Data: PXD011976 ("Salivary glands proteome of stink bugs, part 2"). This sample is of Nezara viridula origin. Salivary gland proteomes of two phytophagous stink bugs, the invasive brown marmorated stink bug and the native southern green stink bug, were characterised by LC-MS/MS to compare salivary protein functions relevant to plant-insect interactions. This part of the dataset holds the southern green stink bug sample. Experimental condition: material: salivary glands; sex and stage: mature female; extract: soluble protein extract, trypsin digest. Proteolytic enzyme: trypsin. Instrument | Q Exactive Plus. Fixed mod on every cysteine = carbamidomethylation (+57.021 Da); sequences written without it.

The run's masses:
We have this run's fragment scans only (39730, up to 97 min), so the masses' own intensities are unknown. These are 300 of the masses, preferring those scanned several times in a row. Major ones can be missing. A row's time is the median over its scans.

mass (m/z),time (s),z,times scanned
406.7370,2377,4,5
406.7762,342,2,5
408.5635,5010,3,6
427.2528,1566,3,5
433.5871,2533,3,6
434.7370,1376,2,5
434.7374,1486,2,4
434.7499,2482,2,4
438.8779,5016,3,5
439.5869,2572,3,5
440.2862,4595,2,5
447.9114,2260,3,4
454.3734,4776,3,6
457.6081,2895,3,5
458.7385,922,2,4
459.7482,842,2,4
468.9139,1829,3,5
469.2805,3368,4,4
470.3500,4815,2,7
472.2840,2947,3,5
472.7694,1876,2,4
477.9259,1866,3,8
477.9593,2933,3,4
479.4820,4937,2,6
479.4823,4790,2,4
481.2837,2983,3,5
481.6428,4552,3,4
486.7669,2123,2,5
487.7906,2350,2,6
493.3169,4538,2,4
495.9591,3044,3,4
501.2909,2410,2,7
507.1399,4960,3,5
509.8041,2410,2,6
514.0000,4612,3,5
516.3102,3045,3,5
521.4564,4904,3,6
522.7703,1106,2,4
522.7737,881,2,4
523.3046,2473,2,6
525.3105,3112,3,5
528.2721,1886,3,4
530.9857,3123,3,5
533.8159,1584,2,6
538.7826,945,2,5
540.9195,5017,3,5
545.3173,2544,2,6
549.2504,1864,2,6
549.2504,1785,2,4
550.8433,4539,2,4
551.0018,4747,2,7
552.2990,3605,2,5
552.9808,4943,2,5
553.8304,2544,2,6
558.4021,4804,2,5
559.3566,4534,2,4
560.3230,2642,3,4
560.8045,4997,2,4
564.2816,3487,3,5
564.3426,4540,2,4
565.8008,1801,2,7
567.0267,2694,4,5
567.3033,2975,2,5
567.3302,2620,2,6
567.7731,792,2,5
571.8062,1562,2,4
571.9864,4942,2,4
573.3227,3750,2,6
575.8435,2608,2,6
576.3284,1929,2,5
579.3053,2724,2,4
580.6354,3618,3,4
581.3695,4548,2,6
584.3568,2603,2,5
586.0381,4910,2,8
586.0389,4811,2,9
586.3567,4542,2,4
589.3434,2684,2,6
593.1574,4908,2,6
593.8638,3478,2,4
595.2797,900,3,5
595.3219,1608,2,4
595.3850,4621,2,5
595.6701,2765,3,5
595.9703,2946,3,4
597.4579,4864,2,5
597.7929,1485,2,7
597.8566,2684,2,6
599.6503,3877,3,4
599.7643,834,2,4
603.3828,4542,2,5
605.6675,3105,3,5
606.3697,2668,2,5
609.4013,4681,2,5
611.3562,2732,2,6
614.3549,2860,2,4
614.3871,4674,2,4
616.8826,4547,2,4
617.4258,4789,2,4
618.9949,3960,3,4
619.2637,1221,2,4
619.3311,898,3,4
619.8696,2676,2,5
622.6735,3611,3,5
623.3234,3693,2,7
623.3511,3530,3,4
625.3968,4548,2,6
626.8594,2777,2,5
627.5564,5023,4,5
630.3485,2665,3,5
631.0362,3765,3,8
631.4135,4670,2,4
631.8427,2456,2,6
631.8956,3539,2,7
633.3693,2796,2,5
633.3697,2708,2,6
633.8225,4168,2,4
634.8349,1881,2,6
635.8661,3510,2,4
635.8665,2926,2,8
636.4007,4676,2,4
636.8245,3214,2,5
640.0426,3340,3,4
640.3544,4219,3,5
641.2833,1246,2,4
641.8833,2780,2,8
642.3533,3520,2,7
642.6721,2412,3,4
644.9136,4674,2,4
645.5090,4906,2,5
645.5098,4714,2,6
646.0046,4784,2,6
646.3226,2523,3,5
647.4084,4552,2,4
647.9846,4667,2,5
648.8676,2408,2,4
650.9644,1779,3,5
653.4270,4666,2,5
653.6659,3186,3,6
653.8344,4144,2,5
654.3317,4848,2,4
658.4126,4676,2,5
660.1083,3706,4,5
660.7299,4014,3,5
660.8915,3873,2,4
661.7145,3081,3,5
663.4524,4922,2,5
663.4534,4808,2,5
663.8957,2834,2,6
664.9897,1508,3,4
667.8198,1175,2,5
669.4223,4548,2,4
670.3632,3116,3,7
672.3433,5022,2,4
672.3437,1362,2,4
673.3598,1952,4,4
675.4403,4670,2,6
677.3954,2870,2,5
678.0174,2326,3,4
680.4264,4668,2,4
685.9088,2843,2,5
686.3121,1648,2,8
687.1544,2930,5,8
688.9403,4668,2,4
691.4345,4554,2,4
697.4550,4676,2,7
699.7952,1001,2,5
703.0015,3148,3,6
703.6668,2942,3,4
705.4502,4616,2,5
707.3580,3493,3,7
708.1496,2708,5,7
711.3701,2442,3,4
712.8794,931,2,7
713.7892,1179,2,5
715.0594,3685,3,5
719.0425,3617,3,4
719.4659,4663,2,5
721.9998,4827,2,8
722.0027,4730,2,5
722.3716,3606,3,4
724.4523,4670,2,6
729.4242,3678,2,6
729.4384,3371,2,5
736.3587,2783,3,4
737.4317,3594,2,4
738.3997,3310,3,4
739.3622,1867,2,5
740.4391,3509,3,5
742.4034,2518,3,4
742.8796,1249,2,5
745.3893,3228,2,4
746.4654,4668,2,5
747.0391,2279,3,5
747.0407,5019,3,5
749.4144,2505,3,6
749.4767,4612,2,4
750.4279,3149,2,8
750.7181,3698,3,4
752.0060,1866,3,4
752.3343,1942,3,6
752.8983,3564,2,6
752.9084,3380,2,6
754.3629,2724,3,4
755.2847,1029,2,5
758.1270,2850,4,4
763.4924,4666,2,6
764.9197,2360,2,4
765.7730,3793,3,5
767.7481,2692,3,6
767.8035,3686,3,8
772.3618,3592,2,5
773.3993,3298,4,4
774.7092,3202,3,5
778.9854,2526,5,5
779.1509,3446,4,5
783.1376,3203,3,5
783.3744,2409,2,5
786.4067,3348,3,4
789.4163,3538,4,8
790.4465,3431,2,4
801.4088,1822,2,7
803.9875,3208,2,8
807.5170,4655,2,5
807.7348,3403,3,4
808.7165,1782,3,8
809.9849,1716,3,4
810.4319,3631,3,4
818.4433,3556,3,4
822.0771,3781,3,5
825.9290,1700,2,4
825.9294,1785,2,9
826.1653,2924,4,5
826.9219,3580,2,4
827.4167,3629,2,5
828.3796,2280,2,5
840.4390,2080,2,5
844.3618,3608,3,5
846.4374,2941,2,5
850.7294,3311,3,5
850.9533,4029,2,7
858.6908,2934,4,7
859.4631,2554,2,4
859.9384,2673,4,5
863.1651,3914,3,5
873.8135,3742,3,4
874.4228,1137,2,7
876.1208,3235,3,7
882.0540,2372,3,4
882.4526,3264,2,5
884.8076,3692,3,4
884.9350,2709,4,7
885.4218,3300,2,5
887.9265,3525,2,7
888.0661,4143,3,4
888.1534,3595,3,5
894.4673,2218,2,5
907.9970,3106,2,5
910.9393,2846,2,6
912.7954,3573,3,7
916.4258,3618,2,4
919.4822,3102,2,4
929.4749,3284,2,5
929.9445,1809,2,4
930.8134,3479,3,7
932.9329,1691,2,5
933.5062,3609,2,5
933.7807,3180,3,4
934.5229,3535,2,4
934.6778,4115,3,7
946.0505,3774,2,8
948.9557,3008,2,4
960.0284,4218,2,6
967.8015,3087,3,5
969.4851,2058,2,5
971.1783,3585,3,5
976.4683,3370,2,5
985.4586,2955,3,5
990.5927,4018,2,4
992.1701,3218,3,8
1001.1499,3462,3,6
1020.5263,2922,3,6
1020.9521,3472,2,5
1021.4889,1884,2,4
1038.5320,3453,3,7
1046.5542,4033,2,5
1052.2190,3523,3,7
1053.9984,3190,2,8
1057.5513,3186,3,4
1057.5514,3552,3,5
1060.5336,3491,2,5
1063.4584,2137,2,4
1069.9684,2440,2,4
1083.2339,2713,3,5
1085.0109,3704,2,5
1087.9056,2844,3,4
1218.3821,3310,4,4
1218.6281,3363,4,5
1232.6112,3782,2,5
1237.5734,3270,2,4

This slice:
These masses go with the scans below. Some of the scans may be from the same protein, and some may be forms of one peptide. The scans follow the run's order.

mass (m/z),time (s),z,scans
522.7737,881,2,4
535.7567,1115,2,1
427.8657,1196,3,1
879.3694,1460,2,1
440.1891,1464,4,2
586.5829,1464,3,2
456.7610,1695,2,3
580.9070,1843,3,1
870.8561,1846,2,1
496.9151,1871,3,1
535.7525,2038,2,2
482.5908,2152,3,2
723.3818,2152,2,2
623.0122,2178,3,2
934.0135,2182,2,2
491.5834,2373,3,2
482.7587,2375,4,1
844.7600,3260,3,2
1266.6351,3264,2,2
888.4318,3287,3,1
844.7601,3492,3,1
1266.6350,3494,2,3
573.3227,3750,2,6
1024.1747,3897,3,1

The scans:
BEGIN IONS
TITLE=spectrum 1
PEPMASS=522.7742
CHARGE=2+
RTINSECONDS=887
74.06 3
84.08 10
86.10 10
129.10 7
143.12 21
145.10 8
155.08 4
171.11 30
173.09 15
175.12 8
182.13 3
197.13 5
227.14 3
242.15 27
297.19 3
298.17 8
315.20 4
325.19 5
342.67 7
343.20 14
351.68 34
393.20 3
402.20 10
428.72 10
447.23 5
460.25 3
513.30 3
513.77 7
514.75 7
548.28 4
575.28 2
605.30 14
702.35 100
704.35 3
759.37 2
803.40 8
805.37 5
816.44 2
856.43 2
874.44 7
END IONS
Call: GLATPGTGSAGR
Confidence: near certain
Peak identities:
702.35  y8
351.68  y8^2
171.11  b2
242.15  b3
143.12  a2
173.09  int AT
343.20  b4
605.30  y7
428.72  y10-H2O^2
402.20  y9^2
86.10  Imm-L/I
803.40  y9
175.12  y1
145.10  int AT-CO
342.67  y8-H2O^2
874.44  y10
513.77  prec-H2O^2
447.23  y5
325.19  b4-H2O
315.20  a4
155.08  int PG
548.28  y6
74.06  Imm-T
393.20  y9-H2O^2
856.43  y10-H2O

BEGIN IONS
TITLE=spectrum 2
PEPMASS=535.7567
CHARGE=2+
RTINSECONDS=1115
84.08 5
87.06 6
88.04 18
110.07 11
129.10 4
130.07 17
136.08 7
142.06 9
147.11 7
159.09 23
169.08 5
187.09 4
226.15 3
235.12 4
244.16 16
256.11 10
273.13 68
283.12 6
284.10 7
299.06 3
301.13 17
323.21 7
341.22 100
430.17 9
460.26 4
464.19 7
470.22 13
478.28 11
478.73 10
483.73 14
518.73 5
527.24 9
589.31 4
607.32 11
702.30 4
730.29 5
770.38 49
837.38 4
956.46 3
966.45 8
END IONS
Call: NWYEHPPK
Confidence: near certain
Peak identities:
341.22  y3
273.13  a2
770.38  y6
159.09  Imm-W
301.13  b2
244.16  y2
470.22  y7-NH3^2
110.07  Imm-H
478.28  y4
607.32  y5
478.73  y7^2
527.24  prec-NH3^2
430.17  int YEH
284.10  b2-NH3
323.21  y3-H2O
147.11  y1
464.19  b3
136.08  Imm-Y
87.06  a1
283.12  b2-H2O
730.29  b5
84.08  Imm-K-NH3
460.26  y4-H2O
702.30  a5
129.10  y1-H2O
235.12  int HP
589.31  y5-H2O
956.46  y7
226.15  y2-H2O

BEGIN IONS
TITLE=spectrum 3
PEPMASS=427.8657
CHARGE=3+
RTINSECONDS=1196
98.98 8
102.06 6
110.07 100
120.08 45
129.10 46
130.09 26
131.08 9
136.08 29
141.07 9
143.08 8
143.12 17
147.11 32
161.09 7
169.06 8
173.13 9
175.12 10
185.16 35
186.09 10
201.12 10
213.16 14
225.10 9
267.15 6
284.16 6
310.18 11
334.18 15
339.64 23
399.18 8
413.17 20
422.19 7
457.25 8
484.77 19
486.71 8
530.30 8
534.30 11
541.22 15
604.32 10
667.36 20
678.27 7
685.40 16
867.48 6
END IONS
Call: HSMGQHFFYK
Confidence: near certain
Peak identities:
110.07  Imm-H
129.10  y1-H2O
120.08  Imm-F
147.11  y1
136.08  Imm-Y
130.09  y1-NH3
339.64  b6^2
413.17  b7^2
541.22  b5
310.18  y2
604.32  y4
186.09  int GQ
225.10  b2
457.25  y3
486.71  b8^2
678.27  b6
422.19  prec-NH3^3

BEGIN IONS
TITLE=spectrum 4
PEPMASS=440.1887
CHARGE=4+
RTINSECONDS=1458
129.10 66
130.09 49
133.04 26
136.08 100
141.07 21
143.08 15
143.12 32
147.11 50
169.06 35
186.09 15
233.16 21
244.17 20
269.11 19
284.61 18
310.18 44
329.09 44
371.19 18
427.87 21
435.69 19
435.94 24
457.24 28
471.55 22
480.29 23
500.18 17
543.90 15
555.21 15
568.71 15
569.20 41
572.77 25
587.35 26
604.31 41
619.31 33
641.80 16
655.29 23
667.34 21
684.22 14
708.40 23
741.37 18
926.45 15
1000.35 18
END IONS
Relative to scan 3, the neutral mass is about 476.15 Da heavier. The peaks in common include scan 3's y1, y2, y3 and y4.
Call: QGCMHSMGQHFFYK
Confidence: near certain
Peak identities:
136.08  Imm-Y
129.10  y1-H2O
147.11  y1
130.09  y1-NH3
310.18  y2
329.09  b3-NH3
604.31  y4
569.20  b10-NH3^2
169.06  b2-NH3
457.24  y3
133.04  Imm-C(cam)
572.77  y9^2
435.94  prec-NH3^4
471.55  y11^3
427.87  y10^3
269.11  int MH
435.69  prec-H2O^4
371.19  y5^2
741.37  y5
1000.35  b9-NH3
500.18  b9-H2O^2
926.45  y7
543.90  y13^3
186.09  b2
568.71  b10-H2O^2
684.22  b6-NH3

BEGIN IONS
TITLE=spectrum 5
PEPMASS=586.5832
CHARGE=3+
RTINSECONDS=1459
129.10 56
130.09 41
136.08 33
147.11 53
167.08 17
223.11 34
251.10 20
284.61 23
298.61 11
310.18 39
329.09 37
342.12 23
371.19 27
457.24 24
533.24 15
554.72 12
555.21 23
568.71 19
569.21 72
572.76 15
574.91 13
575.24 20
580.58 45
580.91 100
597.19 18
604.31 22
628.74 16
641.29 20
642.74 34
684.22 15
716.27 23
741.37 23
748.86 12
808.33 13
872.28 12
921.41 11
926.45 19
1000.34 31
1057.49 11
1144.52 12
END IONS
Same neutral mass as scan 4, in a different charge state and at about the same time. Shared peaks include scan 4's y1, y2, y3, y4, y5, y5^2, y7 and y9^2.
Call: QGCMHSMGQHFFYK
Confidence: near certain
Peak identities:
580.91  prec-NH3^3
569.21  b10-NH3^2
129.10  y1-H2O
147.11  y1
580.58  prec-H2O^3
130.09  y1-NH3
310.18  y2
329.09  b3-NH3
642.74  b11-NH3^2
136.08  Imm-Y
1000.34  b9-NH3
371.19  y5^2
457.24  y3
716.27  b12-NH3^2
741.37  y5
342.12  b6-H2O^2
604.31  y4
641.29  y10^2
568.71  b10-H2O^2
926.45  y7
597.19  b5-NH3
684.22  b6-NH3
572.76  y9^2
1144.52  y9
872.28  b8-NH3
298.61  b5-H2O^2
1057.49  y8

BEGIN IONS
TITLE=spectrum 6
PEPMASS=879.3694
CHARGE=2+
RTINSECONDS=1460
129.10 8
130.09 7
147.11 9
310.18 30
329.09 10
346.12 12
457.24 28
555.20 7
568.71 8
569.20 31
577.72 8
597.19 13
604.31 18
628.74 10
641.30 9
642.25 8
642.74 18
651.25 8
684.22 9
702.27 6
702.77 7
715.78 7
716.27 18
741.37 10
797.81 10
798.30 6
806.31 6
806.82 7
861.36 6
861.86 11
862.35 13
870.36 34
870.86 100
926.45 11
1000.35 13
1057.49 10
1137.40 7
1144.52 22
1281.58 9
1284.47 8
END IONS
The same neutral mass as scan 4, in a different charge state and at about the same time. Shared peaks include scan 4's y1, y2, y3, y4, y5 and y7.
Call: QGCMHSMGQHFFYK
Confidence: near certain
Peak identities:
870.86  prec-NH3^2
870.36  prec-H2O^2
569.20  b10-NH3^2
310.18  y2
457.24  y3
1144.52  y9
642.74  b11-NH3^2
716.27  b12-NH3^2
604.31  y4
1000.35  b9-NH3
597.19  b5-NH3
346.12  b3
926.45  y7
329.09  b3-NH3
1057.49  y8
741.37  y5
797.81  b13-NH3^2
641.30  y10^2
684.22  b6-NH3
147.11  y1
1281.58  y10
642.25  b11-H2O^2
1284.47  b11-NH3
651.25  b11^2
568.71  b10-H2O^2
129.10  y1-H2O
577.72  b10^2
715.78  b12-H2O^2
1137.40  b10-NH3
806.82  b13^2 13C
130.09  y1-NH3
806.31  b13^2

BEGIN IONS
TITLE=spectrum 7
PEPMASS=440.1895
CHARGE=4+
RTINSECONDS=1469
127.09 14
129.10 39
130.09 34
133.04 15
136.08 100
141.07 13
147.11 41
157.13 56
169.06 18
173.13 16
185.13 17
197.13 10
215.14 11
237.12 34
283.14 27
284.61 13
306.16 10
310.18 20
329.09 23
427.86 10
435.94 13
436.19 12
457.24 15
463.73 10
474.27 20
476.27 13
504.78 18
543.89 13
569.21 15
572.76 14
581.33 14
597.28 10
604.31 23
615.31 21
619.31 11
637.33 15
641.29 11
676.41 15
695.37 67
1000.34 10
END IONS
Same neutral mass as scan 5, in a different charge state and at about the same time. The peaks in common include scan 5's y1, y2, y3, y4, y9^2 and y10^2.
Call: QGCMHSMGQHFFYK
Confidence: near certain
Peak identities:
136.08  Imm-Y
147.11  y1
129.10  y1-H2O
130.09  y1-NH3
329.09  b3-NH3
604.31  y4
310.18  y2
169.06  b2-NH3
133.04  Imm-C(cam)
457.24  y3
569.21  b10-NH3^2
572.76  y9^2
543.89  y13^3
435.94  prec-NH3^4
436.19  prec-NH3^4 13C
641.29  y10^2
463.73  y7^2
1000.34  b9-NH3
427.86  y10^3

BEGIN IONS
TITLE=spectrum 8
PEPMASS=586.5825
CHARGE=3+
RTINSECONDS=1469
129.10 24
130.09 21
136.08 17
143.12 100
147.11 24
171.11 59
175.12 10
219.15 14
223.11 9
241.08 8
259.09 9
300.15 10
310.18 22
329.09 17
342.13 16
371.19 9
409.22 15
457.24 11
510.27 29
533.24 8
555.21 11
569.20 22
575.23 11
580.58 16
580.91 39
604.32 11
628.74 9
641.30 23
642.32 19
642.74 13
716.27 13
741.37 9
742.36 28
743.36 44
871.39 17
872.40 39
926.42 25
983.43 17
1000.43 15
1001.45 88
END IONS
Same neutral mass as scan 4, at another charge and at about the same time. Recurring here: that scan's y1, y2, y3, y4, y5 and y5^2.
Call: QGCMHSMGQHFFYK
Confidence: very likely
Peak identities:
580.91  prec-NH3^3
147.11  y1
129.10  y1-H2O
569.20  b10-NH3^2
310.18  y2
130.09  y1-NH3
136.08  Imm-Y
329.09  b3-NH3
342.13  b6-H2O^2
580.58  prec-H2O^3
716.27  b12-NH3^2
642.74  b11-NH3^2
457.24  y3
604.32  y4
741.37  y5
371.19  y5^2
Likely also present: AVEETMTSFR (2+, m/z 585.78): b2 171.11, y1 175.12, b3 300.15, y3 409.22, y4 510.27, y5 641.30, y6 742.36, y7 871.39, y8 1000.43

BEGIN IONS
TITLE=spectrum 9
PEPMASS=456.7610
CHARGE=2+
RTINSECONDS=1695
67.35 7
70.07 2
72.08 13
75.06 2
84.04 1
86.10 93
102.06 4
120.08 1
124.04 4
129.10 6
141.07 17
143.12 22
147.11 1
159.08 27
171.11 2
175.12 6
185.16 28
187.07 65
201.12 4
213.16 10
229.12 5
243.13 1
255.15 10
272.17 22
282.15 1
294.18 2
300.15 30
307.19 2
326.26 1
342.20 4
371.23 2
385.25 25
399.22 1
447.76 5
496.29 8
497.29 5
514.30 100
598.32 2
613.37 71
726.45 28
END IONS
Call: GELVEIPR
Confidence: near certain
Peak identities:
514.30  y4
86.10  Imm-L/I
613.37  y5
187.07  b2
300.15  b3
726.45  y6
185.16  int LV-CO
159.08  a2
385.25  y3
272.17  y2
72.08  Imm-V
213.16  int LV
255.15  y2-NH3
496.29  y4-H2O
175.12  y1
447.76  prec-H2O^2
229.12  int VE
342.20  int ELV
201.12  int VE-CO
102.06  Imm-E
371.23  a4
307.19  y5^2
70.07  Imm-P
243.13  int EL
282.15  b3-H2O
84.04  Imm-E-H2O
399.22  b4

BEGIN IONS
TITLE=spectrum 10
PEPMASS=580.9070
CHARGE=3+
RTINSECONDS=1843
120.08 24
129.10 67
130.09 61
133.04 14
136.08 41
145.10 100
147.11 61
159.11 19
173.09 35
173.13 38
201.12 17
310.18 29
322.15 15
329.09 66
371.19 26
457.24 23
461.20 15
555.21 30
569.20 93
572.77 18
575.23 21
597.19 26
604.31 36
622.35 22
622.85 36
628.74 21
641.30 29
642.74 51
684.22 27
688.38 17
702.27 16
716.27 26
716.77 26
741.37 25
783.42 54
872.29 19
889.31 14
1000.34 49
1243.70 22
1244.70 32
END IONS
Against scan 6, the neutral mass is about 17.03 Da lighter. Recurring here: that scan's y1, y2, y3, y4, y5 and y10^2. Moved by the same mass, divided by the ion's charge: that scan's b3 to 329.09, b10^2 to 569.20, b11^2 to 642.74.
Call: [Gln->pyro-Glu]-QGCMHSMGQHFFYK
Confidence: near certain
Peak identities:
569.20  b10^2
129.10  y1-H2O
329.09  b3
130.09  y1-NH3
147.11  y1
642.74  b11^2
1000.34  b9
136.08  Imm-Y
604.31  y4
310.18  y2
641.30  y10^2
684.22  b6
716.77  b12^2 13C
716.27  b12^2
597.19  b5
371.19  y5^2
741.37  y5
120.08  Imm-F
457.24  y3
575.23  prec-NH3^3
872.29  b8
572.77  y9^2
133.04  Imm-C(cam)

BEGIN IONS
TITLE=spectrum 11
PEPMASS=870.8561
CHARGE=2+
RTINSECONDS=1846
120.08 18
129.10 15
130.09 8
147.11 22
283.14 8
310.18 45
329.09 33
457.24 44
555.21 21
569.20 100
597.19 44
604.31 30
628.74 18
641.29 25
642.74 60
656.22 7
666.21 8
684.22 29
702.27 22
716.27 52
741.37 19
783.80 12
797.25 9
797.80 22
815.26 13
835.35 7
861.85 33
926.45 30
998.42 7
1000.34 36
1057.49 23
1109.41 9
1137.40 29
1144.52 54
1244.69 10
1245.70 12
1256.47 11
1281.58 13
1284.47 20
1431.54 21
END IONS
The same neutral mass as scan 10, in a different charge state and at about the same time. Shared peaks include that scan's b11^2, b12^2, y1, y2, y3, y4, y5 and y10^2.
Call: [Gln->pyro-Glu]-QGCMHSMGQHFFYK
Confidence: near certain
Peak identities:
569.20  b10^2
642.74  b11^2
1144.52  y9
716.27  b12^2
310.18  y2
457.24  y3
597.19  b5
1000.34  b9
861.85  prec-H2O^2
329.09  b3
604.31  y4
926.45  y7
1137.40  b10
684.22  b6
641.29  y10^2
1057.49  y8
797.80  b13^2
147.11  y1
1431.54  b12
1284.47  b11
741.37  y5
120.08  Imm-F
129.10  y1-H2O
815.26  b7
1281.58  y10
1256.47  a11
1109.41  a10
797.25  b7-H2O
130.09  y1-NH3
666.21  b6-H2O
656.22  a6

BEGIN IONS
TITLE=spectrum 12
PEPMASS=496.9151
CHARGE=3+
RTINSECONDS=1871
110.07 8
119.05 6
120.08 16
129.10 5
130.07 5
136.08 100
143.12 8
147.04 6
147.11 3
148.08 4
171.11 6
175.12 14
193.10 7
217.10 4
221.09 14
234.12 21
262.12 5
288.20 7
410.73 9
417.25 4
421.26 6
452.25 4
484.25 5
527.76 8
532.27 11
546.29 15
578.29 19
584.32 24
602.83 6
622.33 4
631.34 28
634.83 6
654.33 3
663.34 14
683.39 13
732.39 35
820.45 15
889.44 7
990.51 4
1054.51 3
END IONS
Call: YGLTSM[Oxidation]HVYFVR
Confidence: near certain
Peak identities:
136.08  Imm-Y
631.34  y11-CH4SO^2
584.32  y4
578.29  y9^2
120.08  Imm-F
820.45  y6
546.29  y9-CH4SO^2
663.34  y11^2
221.09  b2
175.12  y1
683.39  y5
410.73  y6^2
527.76  y8^2
143.12  int GL-CO
110.07  Imm-H
193.10  a2
421.26  y3
634.83  y10^2
171.11  int GL
602.83  y10-CH4SO^2
484.25  y7^2
990.51  y8-CH4SO
452.25  y7-CH4SO^2
1054.51  y8
654.33  y11-H2O^2

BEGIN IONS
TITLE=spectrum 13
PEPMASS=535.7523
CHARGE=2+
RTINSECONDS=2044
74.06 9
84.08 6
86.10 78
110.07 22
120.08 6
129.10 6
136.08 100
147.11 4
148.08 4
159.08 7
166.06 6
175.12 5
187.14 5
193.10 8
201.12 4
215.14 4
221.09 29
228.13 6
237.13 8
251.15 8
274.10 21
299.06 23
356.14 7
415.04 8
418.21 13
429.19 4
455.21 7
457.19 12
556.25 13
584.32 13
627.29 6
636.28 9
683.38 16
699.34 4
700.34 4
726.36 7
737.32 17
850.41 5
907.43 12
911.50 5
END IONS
Call: YGLTSMHVY
Confidence: near certain
Peak identities:
136.08  Imm-Y
86.10  Imm-L/I
221.09  b2
110.07  Imm-H
737.32  y6
418.21  y3
907.43  y8
457.19  int TSMH
74.06  Imm-T
636.28  y5
237.13  int HV
193.10  a2
356.14  int SMH
455.21  int SMHV
187.14  int LT-CO
850.41  y7
215.14  int LT

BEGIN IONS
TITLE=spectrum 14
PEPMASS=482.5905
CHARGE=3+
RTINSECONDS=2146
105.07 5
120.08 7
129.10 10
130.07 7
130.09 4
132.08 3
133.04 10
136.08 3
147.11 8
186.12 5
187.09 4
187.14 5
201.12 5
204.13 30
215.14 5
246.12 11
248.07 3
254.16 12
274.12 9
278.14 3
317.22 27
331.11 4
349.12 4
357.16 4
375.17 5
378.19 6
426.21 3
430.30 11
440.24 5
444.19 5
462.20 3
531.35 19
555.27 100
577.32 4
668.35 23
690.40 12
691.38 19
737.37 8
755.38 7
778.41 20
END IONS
Call: RPWDISCTIIGK
Confidence: near certain
Peak identities:
555.27  b4
204.13  y2
317.22  y3
668.35  b5
778.41  y7
691.38  y6
531.35  y5
254.16  b2
430.30  y4
133.04  Imm-C(cam)
129.10  y1-H2O
737.37  b6-H2O
147.11  y1
755.38  b6
378.19  b6^2
440.24  b3
375.17  int CTI
201.12  int IS
187.14  int TI-CO
186.12  y2-H2O
215.14  int TI
331.11  int SCT-H2O
130.09  y1-NH3
357.16  int CTI-H2O
349.12  int SCT
462.20  int ISCT
278.14  b4^2
248.07  int SC

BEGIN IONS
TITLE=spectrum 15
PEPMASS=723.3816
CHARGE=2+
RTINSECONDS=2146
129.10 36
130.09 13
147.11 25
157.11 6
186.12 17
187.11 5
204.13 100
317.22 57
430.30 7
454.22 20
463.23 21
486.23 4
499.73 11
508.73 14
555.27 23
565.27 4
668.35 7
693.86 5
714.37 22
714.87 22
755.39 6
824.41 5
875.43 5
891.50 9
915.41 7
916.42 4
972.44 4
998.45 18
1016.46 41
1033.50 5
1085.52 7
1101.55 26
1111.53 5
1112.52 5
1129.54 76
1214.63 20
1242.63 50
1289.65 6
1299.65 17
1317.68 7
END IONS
The same neutral mass as scan 14, at another charge and at about the same time. Recurring here: that scan's b4, b5, b6, y1, y2, y3 and y4.
Call: RPWDISCTIIGK
Confidence: near certain
Peak identities:
204.13  y2
1129.54  b9
317.22  y3
1242.63  b10
1016.46  b8
129.10  y1-H2O
1101.55  a9
147.11  y1
555.27  b4
714.87  prec-NH3^2
714.37  prec-H2O^2
1214.63  a10
998.45  b8-H2O
186.12  y2-H2O
1299.65  b11
508.73  b8^2
130.09  y1-NH3
499.73  b8-H2O^2
891.50  y8
915.41  b7
668.35  b5
430.30  y4
1289.65  y11
755.39  b6
1112.52  b9-NH3
1111.53  b9-H2O
187.11  y2-NH3
565.27  b9^2

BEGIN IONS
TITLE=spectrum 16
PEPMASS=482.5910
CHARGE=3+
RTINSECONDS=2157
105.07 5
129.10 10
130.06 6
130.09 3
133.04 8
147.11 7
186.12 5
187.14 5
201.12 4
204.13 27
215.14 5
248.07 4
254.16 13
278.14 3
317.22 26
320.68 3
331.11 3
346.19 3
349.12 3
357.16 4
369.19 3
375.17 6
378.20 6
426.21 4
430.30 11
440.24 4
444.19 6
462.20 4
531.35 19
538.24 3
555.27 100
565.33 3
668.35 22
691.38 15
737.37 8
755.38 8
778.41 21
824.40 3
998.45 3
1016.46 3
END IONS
The same precursor as scan 14 and at about the same time. The peaks in common include that scan's b6^2, y1, y2, y3, y4, y5, y6 and y7.
Call: RPWDISCTIIGK
Confidence: near certain
Peak identities:
555.27  b4
204.13  y2
317.22  y3
668.35  b5
778.41  y7
531.35  y5
691.38  y6
254.16  b2
430.30  y4
129.10  y1-H2O
133.04  Imm-C(cam)
755.38  b6
737.37  b6-H2O
147.11  y1
378.20  b6^2
375.17  int CTI
215.14  int TI
187.14  int TI-CO
186.12  y2-H2O
357.16  int CTI-H2O
201.12  int IS
440.24  b3
248.07  int SC
462.20  int ISCT
349.12  int SCT
130.09  y1-NH3
278.14  b4^2
369.19  b6-H2O^2
538.24  b4-NH3
1016.46  b8
331.11  int SCT-H2O
346.19  y6^2
998.45  b8-H2O

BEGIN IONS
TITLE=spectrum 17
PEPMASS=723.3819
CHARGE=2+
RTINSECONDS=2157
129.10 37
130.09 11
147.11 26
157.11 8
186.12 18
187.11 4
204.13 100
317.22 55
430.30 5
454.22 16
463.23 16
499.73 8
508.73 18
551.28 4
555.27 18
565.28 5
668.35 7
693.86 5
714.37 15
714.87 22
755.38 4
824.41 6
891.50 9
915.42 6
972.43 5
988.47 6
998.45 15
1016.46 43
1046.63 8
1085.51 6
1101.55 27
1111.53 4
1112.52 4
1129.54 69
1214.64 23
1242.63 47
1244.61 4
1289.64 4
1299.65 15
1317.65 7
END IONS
Same neutral mass as scan 14, at another charge and at about the same time. The peaks in common include that scan's b4, b5, b6, y1, y2, y3 and y4.
Call: RPWDISCTIIGK
Confidence: near certain
Peak identities:
204.13  y2
1129.54  b9
317.22  y3
1242.63  b10
1016.46  b8
129.10  y1-H2O
1101.55  a9
147.11  y1
1214.64  a10
714.87  prec-NH3^2
555.27  b4
508.73  b8^2
186.12  y2-H2O
714.37  prec-H2O^2
1299.65  b11
998.45  b8-H2O
130.09  y1-NH3
891.50  y8
499.73  b8-H2O^2
668.35  b5
915.42  b7
988.47  a8
430.30  y4
565.28  b9^2
1112.52  b9-NH3
1111.53  b9-H2O
755.38  b6
187.11  y2-NH3

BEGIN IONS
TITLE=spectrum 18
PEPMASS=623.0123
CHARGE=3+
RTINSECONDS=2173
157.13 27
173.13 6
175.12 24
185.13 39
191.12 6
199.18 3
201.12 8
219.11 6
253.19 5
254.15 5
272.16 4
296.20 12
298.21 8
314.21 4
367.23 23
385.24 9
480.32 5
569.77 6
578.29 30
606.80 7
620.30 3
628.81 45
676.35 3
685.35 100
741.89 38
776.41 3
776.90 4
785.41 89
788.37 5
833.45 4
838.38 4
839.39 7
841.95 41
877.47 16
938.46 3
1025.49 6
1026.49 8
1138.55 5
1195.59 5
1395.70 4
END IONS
Call: LALSIITPNRPQCLDR
Confidence: near certain
Peak identities:
685.35  y11^2
785.41  y13^2
628.81  y10^2
841.95  y14^2
185.13  b2
741.89  y12^2
578.29  y9^2
157.13  a2
175.12  y1
367.23  b4-H2O
877.47  y15^2
296.20  int LSI-H2O
385.24  b4
298.21  b3
201.12  int LS
173.13  int LS-CO
569.77  y9-NH3^2
788.37  y6
480.32  b5-H2O
254.15  int ALS-H2O
1138.55  y9-NH3
314.21  int LSI
272.16  int ALS
776.90  y13-NH3^2
776.41  y13-H2O^2
676.35  y11-H2O^2
620.30  y10-NH3^2

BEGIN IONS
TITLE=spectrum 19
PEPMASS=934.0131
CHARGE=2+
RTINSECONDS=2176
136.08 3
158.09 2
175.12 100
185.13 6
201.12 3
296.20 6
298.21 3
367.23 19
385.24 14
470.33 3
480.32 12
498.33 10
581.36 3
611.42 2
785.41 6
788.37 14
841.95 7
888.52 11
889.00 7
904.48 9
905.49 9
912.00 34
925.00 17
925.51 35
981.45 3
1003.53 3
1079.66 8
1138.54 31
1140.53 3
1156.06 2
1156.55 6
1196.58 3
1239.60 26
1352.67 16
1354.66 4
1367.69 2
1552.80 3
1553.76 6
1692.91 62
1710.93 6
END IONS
Same neutral mass as scan 18, at another charge and at about the same time. Recurring here: scan 18's b2, b3, b4, y1, y6, y13^2 and y14^2.
Call: LALSIITPNRPQCLDR
Confidence: very likely
Peak identities:
175.12  y1
1692.91  b15
925.51  prec-NH3^2
1138.54  y9-NH3
1239.60  y10-NH3
367.23  b4-H2O
925.00  prec-H2O^2
1352.67  y11-NH3
385.24  b4
788.37  y6
480.32  b5-H2O
498.33  b5
1079.66  b10
841.95  y14^2
785.41  y13^2
185.13  b2
201.12  int LS
298.21  b3
1552.80  y13-NH3
470.33  a5
158.09  y1-NH3
611.42  b6

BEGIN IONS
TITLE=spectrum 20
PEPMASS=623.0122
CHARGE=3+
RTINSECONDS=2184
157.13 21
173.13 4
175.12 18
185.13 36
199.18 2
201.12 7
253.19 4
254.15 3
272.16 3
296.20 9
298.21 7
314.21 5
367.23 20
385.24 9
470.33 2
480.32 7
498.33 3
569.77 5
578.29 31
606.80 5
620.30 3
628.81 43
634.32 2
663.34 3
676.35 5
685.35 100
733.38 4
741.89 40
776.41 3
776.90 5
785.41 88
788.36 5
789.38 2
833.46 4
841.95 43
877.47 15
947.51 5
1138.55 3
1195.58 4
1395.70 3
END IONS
Same precursor as scan 18 and at about the same time. Shared peaks include scan 18's y1, y9^2, y10^2, y11^2, y12^2, y13^2, y14^2 and y15^2.
Call: LALSIITPNRPQCLDR
Confidence: near certain
Peak identities:
685.35  y11^2
785.41  y13^2
841.95  y14^2
628.81  y10^2
741.89  y12^2
185.13  b2
578.29  y9^2
157.13  a2
367.23  b4-H2O
175.12  y1
877.47  y15^2
385.24  b4
296.20  int LSI-H2O
201.12  int LS
298.21  b3
480.32  b5-H2O
569.77  y9-NH3^2
676.35  y11-H2O^2
314.21  int LSI
776.90  y13-NH3^2
173.13  int LS-CO
733.38  y12-NH3^2
254.15  int ALS-H2O
1138.55  y9-NH3
272.16  int ALS
620.30  y10-NH3^2
776.41  y13-H2O^2
498.33  b5
470.33  a5

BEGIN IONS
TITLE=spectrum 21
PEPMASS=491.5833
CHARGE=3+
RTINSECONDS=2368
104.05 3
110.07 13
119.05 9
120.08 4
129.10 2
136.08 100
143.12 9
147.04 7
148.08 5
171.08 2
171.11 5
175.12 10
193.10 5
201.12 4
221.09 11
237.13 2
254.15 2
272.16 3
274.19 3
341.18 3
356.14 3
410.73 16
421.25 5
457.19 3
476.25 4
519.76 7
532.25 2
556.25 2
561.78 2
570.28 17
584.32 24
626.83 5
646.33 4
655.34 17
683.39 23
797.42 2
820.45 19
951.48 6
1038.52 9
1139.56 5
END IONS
Compared with scan 12, this peptide measures about 16.00 Da lighter. The peaks in common include that scan's b2, y1, y3, y4, y5, y6 and y6^2. Shifted by that mass, divided by the ion's charge: scan 12's y7^2 to 476.25, y8 to 1038.52, y8^2 to 519.76, y9^2 to 570.28, y10^2 to 626.83.
Call: YGLTSMHVYFVR
Confidence: near certain
Peak identities:
136.08  Imm-Y
584.32  y4
683.39  y5
820.45  y6
655.34  y11^2
570.28  y9^2
410.73  y6^2
110.07  Imm-H
221.09  b2
175.12  y1
143.12  int GL-CO
1038.52  y8
519.76  y8^2
951.48  y7
421.25  y3
193.10  a2
171.11  int GL
626.83  y10^2
1139.56  y9
120.08  Imm-F
476.25  y7^2
646.33  y11-H2O^2
457.19  int TSMH
272.16  int GLT
356.14  int SMH
104.05  Imm-M
274.19  y2
237.13  int HV
254.15  int GLT-H2O

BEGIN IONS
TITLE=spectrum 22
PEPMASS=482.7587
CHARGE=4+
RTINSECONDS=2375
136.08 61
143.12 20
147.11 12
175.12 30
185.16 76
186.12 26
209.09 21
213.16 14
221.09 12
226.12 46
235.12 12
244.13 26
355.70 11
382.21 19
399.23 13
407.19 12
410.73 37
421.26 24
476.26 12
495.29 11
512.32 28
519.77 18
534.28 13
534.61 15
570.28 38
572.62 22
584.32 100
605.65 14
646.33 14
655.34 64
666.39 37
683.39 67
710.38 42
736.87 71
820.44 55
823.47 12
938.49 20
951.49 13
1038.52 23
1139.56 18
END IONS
Compared with scan 21, this peptide measures about 455.28 Da heavier. The peaks in common include scan 21's y6, y6^2, y7, y8, y8^2, y9, y9^2 and y11^2.
Call: LVDKYGLTSMHVYFVR
Confidence: near certain
Peak identities:
584.32  y4
185.16  a2
736.87  y12^2
683.39  y5
655.34  y11^2
136.08  Imm-Y
820.44  y6
570.28  y9^2
410.73  y6^2
175.12  y1
244.13  int DK
421.26  y3
1038.52  y8
572.62  y14^3
1139.56  y9
519.77  y8^2
534.61  y13^3 13C
646.33  y11-H2O^2
213.16  b2
605.65  y15^3
951.49  y7
534.28  y13^3
221.09  int YG
407.19  int DKY
Likely also present: KGVNLPGINVDLPHISEK (4+, m/z 483.27): y1 147.11, b2 186.12, b4 399.23, b5 512.32, b7 666.39, y6 710.38, y7 823.47

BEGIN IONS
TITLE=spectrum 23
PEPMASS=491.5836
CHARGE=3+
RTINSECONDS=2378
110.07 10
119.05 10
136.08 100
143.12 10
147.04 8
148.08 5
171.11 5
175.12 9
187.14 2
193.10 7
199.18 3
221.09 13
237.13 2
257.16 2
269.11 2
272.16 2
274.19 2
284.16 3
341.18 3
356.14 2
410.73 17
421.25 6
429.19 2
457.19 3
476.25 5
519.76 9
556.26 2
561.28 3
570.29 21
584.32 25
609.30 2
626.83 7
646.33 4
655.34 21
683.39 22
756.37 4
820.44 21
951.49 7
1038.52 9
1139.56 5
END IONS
The same precursor as scan 21 and at about the same time. Recurring here: scan 21's y7, y7^2, y8, y8^2, y9, y9^2, y10^2 and y11^2.
Call: YGLTSMHVYFVR
Confidence: near certain
Peak identities:
136.08  Imm-Y
584.32  y4
683.39  y5
655.34  y11^2
570.29  y9^2
820.44  y6
410.73  y6^2
221.09  b2
110.07  Imm-H
143.12  int GL-CO
175.12  y1
519.76  y8^2
1038.52  y8
193.10  a2
626.83  y10^2
951.49  y7
421.25  y3
476.25  y7^2
1139.56  y9
171.11  int GL
646.33  y11-H2O^2
561.28  y9-H2O^2
457.19  int TSMH
237.13  int HV
272.16  int GLT
356.14  int SMH
269.11  int MH
274.19  y2
257.16  y2-NH3

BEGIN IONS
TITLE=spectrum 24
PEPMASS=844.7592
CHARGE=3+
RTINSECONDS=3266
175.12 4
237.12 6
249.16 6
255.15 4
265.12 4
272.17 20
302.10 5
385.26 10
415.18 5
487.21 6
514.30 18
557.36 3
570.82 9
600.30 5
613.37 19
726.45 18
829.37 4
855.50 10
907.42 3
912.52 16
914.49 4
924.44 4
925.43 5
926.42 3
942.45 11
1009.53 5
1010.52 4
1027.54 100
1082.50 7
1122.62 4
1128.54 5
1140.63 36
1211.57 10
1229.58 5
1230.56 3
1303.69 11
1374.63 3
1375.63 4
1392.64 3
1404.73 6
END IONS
Compared with scan 9, this peptide measures about 1619.75 Da heavier. The peaks in common include that scan's y1, y2, y3, y4, y5 and y6.
Call: VSNGEIGDGLWTYIN[Deamidated]GELVEIPR
Confidence: near certain
Peak identities:
1027.54  y9
1140.63  y10
272.17  y2
613.37  y5
514.30  y4
726.45  y6
912.52  y8
942.45  b10
1303.69  y11
385.26  y3
855.50  y7
1211.57  b12-H2O
570.82  y10^2
237.12  int TY-CO
487.21  b5
1404.73  y12
302.10  int N[Deamidated]GE
1229.58  b12
1009.53  y9-H2O
415.18  int EIGD
600.30  b6
925.43  b10-NH3
1128.54  b11
1010.52  y9-NH3
1122.62  y10-H2O
924.44  b10-H2O
265.12  int TY
829.37  b9
255.15  y2-NH3
1375.63  b13-NH3
175.12  y1
1392.64  b13
1374.63  b13-H2O

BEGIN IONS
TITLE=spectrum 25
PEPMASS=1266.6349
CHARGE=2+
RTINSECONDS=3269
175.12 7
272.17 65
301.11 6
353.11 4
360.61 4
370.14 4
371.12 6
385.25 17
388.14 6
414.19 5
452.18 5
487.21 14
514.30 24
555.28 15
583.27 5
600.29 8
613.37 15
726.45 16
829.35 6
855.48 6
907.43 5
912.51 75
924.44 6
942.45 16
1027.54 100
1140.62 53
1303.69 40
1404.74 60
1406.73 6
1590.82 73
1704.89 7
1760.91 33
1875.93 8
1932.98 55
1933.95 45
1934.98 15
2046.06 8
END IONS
Same neutral mass as scan 24, at another charge and at about the same time. The peaks in common include scan 24's y4, y5, y6, y8, y9, y10, y11 and y12.
Call: VSNGEIGDGLWTYIN[Deamidated]GELVEIPR
Confidence: near certain
Peak identities:
1027.54  y9
912.51  y8
1590.82  y13
272.17  y2
1404.74  y12
1932.98  y17
1140.62  y10
1303.69  y11
1760.91  y15
514.30  y4
385.25  y3
726.45  y6
942.45  b10
613.37  y5
487.21  b5
600.29  b6
1875.93  y16
2046.06  y18
175.12  y1
301.11  int NGE
388.14  int SNGE
924.44  b10-H2O
414.19  int NGEI
583.27  b6-NH3

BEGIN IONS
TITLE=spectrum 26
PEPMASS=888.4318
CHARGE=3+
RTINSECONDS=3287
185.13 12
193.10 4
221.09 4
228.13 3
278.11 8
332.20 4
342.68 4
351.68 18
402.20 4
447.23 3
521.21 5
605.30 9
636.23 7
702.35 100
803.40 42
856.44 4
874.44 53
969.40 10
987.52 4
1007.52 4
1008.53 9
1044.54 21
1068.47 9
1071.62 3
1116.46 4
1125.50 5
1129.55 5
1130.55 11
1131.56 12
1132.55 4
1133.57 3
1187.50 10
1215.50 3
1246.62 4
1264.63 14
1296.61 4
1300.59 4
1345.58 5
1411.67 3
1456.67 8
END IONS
Against scan 1, the neutral mass is about 1618.74 Da heavier. Shared peaks include that scan's y5, y7, y8, y8^2, y9, y9^2 and y10.
Call: ALFPMYEDGYLVGYGLATPGTGSAGR
Confidence: near certain
Peak identities:
702.35  y8
874.44  y10
803.40  y9
1044.54  y12
351.68  y8^2
1264.63  y14
185.13  b2
1187.50  b10
605.30  y7
278.11  int GYG
1456.67  b13
636.23  int PMYED
521.21  int PMYE
1300.59  b11
987.52  y11
402.20  y9^2
332.20  b3
1296.61  y25^2
342.68  y8-H2O^2
221.09  int GY
193.10  int GY-CO
1246.62  y14-H2O
447.23  y5

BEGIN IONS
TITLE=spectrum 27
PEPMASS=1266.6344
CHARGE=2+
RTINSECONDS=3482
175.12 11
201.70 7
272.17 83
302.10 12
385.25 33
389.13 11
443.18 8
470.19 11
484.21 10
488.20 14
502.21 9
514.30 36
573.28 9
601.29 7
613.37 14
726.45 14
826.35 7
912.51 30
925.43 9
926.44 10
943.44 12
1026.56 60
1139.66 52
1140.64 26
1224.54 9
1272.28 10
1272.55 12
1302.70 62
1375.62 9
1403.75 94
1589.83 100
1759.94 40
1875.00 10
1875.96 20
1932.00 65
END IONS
Same precursor as scan 25, but 4 min later. A modification may sit on another residue here, which would move the fragments between the two sites. Shared peaks include scan 25's y1, y2, y3, y4, y5, y6 and y8.
Call: VSN[Deamidated]GEIGDGLWTYINGELVEIPR
Confidence: very likely
Peak identities:
1589.83  y13
1403.75  y12
272.17  y2
1932.00  y17
1302.70  y11
1026.56  y9
1139.66  y10
1759.94  y15
514.30  y4
385.25  y3
912.51  y8
726.45  y6
613.37  y5
488.20  b5
302.10  int N[Deamidated]GE
943.44  b10
389.13  int SN[Deamidated]GE
470.19  b5-H2O
175.12  y1
926.44  b10-H2O 13C
573.28  a6
925.43  b10-H2O
1375.62  b13-H2O
601.29  b6

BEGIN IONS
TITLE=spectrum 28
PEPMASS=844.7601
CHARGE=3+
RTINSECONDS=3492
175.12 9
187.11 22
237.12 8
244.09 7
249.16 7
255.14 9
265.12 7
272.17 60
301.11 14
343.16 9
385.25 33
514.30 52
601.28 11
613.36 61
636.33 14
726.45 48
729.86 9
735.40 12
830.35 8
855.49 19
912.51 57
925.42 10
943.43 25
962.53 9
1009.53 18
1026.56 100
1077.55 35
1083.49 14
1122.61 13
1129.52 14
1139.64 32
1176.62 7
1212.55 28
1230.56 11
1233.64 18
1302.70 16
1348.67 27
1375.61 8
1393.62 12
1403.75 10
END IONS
The same precursor as scan 24, but 4 min later. A modification may sit on another residue here, which would move the fragments between the two sites. The peaks in common include that scan's y1, y2, y3, y4, y5, y6, y7 and y8.
Call: VSN[Deamidated]GEIGDGLWTYINGELVEIPR
Confidence: very likely
Peak identities:
1026.56  y9
613.36  y5
272.17  y2
912.51  y8
514.30  y4
726.45  y6
385.25  y3
1139.64  y10
1212.55  b12-H2O
943.43  b10
187.11  b2
855.49  y7
1009.53  y9-NH3
1302.70  y11
1129.52  b11
301.11  int NGE
1122.61  y10-NH3
1393.62  b13
601.28  b6
1230.56  b12
1403.75  y12
925.42  b10-H2O
255.14  y2-NH3
175.12  y1
343.16  int IGDG
1375.61  b13-H2O
237.12  int TY-CO
830.35  b9
265.12  int TY

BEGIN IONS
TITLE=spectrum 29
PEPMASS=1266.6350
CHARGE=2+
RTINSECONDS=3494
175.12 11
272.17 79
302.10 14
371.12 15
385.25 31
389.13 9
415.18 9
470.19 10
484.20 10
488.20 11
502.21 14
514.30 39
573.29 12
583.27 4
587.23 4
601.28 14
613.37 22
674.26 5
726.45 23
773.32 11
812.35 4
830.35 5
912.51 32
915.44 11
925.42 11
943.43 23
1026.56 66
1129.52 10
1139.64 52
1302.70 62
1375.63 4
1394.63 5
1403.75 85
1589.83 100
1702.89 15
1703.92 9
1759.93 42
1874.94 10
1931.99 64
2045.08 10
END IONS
Same precursor as scan 25, but 4 min later. A modification may sit on another residue here, which would move the fragments between the two sites. The peaks in common include scan 25's y1, y2, y3, y4, y5, y6 and y8.
Call: VSN[Deamidated]GEIGDGLWTYINGELVEIPR
Confidence: very likely
Peak identities:
1589.83  y13
1403.75  y12
272.17  y2
1026.56  y9
1931.99  y17
1302.70  y11
1139.64  y10
1759.93  y15
514.30  y4
912.51  y8
385.25  y3
726.45  y6
943.43  b10
613.37  y5
1702.89  y14
302.10  int N[Deamidated]GE
601.28  b6
573.29  a6
925.42  b10-H2O
175.12  y1
915.44  a10
773.32  b8
488.20  b5
1874.94  y16
1129.52  b11
470.19  b5-H2O
2045.08  y18
389.13  int SN[Deamidated]GE
415.18  int N[Deamidated]GEI
830.35  b9
583.27  b6-H2O
1375.63  b13-H2O
812.35  b9-H2O

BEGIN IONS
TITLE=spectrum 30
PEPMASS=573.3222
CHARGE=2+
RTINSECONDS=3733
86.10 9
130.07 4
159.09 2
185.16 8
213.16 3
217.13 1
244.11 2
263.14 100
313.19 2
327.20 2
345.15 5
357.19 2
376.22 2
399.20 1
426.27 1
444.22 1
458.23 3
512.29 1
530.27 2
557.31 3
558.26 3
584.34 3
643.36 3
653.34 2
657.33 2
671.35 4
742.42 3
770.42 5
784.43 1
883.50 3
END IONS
Call: VIGGVTGWIPF
Confidence: near certain
Peak identities:
263.14  y2
86.10  Imm-L/I
185.16  a2
770.42  b8
345.15  int TGW
213.16  b2
883.50  b9
742.42  a8
584.34  b7
159.09  Imm-W
327.20  b4
357.19  int GWI
376.22  y3
244.11  int GW
426.27  b5
444.22  int VTGW

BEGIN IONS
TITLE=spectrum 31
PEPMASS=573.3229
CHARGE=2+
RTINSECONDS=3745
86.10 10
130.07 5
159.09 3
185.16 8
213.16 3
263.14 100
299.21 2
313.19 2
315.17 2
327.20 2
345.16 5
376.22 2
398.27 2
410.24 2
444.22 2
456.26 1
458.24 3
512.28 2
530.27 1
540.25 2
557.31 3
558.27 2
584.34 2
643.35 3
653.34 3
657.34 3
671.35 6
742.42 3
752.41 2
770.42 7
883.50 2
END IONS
Same precursor as scan 30 and at about the same time. Shared peaks include scan 30's b2, b4, b7, b8, b9, y2 and y3.
Call: VIGGVTGWIPF
Confidence: near certain
Peak identities:
263.14  y2
86.10  Imm-L/I
185.16  a2
770.42  b8
345.16  int TGW
742.42  a8
458.24  int TGWI
159.09  Imm-W
213.16  b2
883.50  b9
752.41  b8-H2O
584.34  b7
327.20  b4
315.17  int GGVT
299.21  a4
444.22  int VTGW
376.22  y3

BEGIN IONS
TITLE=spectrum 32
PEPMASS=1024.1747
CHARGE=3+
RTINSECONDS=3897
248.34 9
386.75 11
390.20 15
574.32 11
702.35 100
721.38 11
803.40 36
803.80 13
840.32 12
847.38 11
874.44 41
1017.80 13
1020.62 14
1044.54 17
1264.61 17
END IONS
Call: ELFALFPM[Oxidation]YEDGYLVGYGLATPGTGSAGR picked at isotope +2
Confidence: very likely
Peak identities:
702.35  y8
874.44  y10
803.40  y9
1044.54  y12
390.20  b3
574.32  b5

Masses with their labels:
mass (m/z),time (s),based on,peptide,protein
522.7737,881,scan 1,GLATPGTGSAGR,Uncharacterized protein (A0A9P0H836)
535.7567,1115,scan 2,NWYEHPPK,Uncharacterized protein (A0A9P0H836)
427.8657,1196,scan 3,HSMGQHFFYK,Uncharacterized protein (A0A9P0H836)
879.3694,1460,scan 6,QGCMHSMGQHFFYK,Uncharacterized protein (A0A9P0H836)
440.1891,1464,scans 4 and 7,QGCMHSMGQHFFYK,Uncharacterized protein (A0A9P0H836)
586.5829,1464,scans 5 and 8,QGCMHSMGQHFFYK,Uncharacterized protein (A0A9P0H836)
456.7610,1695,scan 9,GELVEIPR,Uncharacterized protein (A0A9P0H836)
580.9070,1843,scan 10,[Gln->pyro-Glu]-QGCMHSMGQHFFYK,Uncharacterized protein (A0A9P0H836)
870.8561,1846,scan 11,[Gln->pyro-Glu]-QGCMHSMGQHFFYK,Uncharacterized protein (A0A9P0H836)
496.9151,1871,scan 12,YGLTSM[Oxidation]HVYFVR,Uncharacterized protein (A0A9P0H836)
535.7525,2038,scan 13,YGLTSMHVY,Uncharacterized protein (A0A9P0H836)
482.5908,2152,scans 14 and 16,RPWDISCTIIGK,Uncharacterized protein (A0A9P0H836)
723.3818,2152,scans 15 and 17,RPWDISCTIIGK,Uncharacterized protein (A0A9P0H836)
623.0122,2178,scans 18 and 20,LALSIITPNRPQCLDR,Uncharacterized protein (A0A9P0H836)
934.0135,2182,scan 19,LALSIITPNRPQCLDR,Uncharacterized protein (A0A9P0H836)
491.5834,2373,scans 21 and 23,YGLTSMHVYFVR,Uncharacterized protein (A0A9P0H836)
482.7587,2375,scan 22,LVDKYGLTSMHVYFVR,Uncharacterized protein (A0A9P0H836)
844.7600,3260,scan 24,VSNGEIGDGLWTYIN[Deamidated]GELVEIPR,Uncharacterized protein (A0A9P0H836)
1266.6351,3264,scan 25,VSNGEIGDGLWTYIN[Deamidated]GELVEIPR,Uncharacterized protein (A0A9P0H836)
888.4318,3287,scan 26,ALFPMYEDGYLVGYGLATPGTGSAGR,Uncharacterized protein (A0A9P0H836)
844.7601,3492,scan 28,VSN[Deamidated]GEIGDGLWTYINGELVEIPR,Uncharacterized protein (A0A9P0H836)
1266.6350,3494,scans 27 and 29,VSN[Deamidated]GEIGDGLWTYINGELVEIPR,Uncharacterized protein (A0A9P0H836)
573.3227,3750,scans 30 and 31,VIGGVTGWIPF,Uncharacterized protein (A0A9P0H836)
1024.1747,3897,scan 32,ELFALFPM[Oxidation]YEDGYLVGYGLATPGTGSAGR picked at isotope +2,Uncharacterized protein (A0A9P0H836)

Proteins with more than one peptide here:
- Scans 1, 2, 3, 4, 5, 6, 7, 8, 9, 10, 11, 12, 13, 14, 15, 16, 17, 18, 19, 20, 21, 22, 23, 24, 25, 26, 27, 28, 29, 30, 31 and 32: 14 peptides of Uncharacterized protein (NEZAVI_LOCUS6971, A0A9P0H836). These scans cover residues 169-191, 205-218, 227-255 and 258-320 of its 320 residues.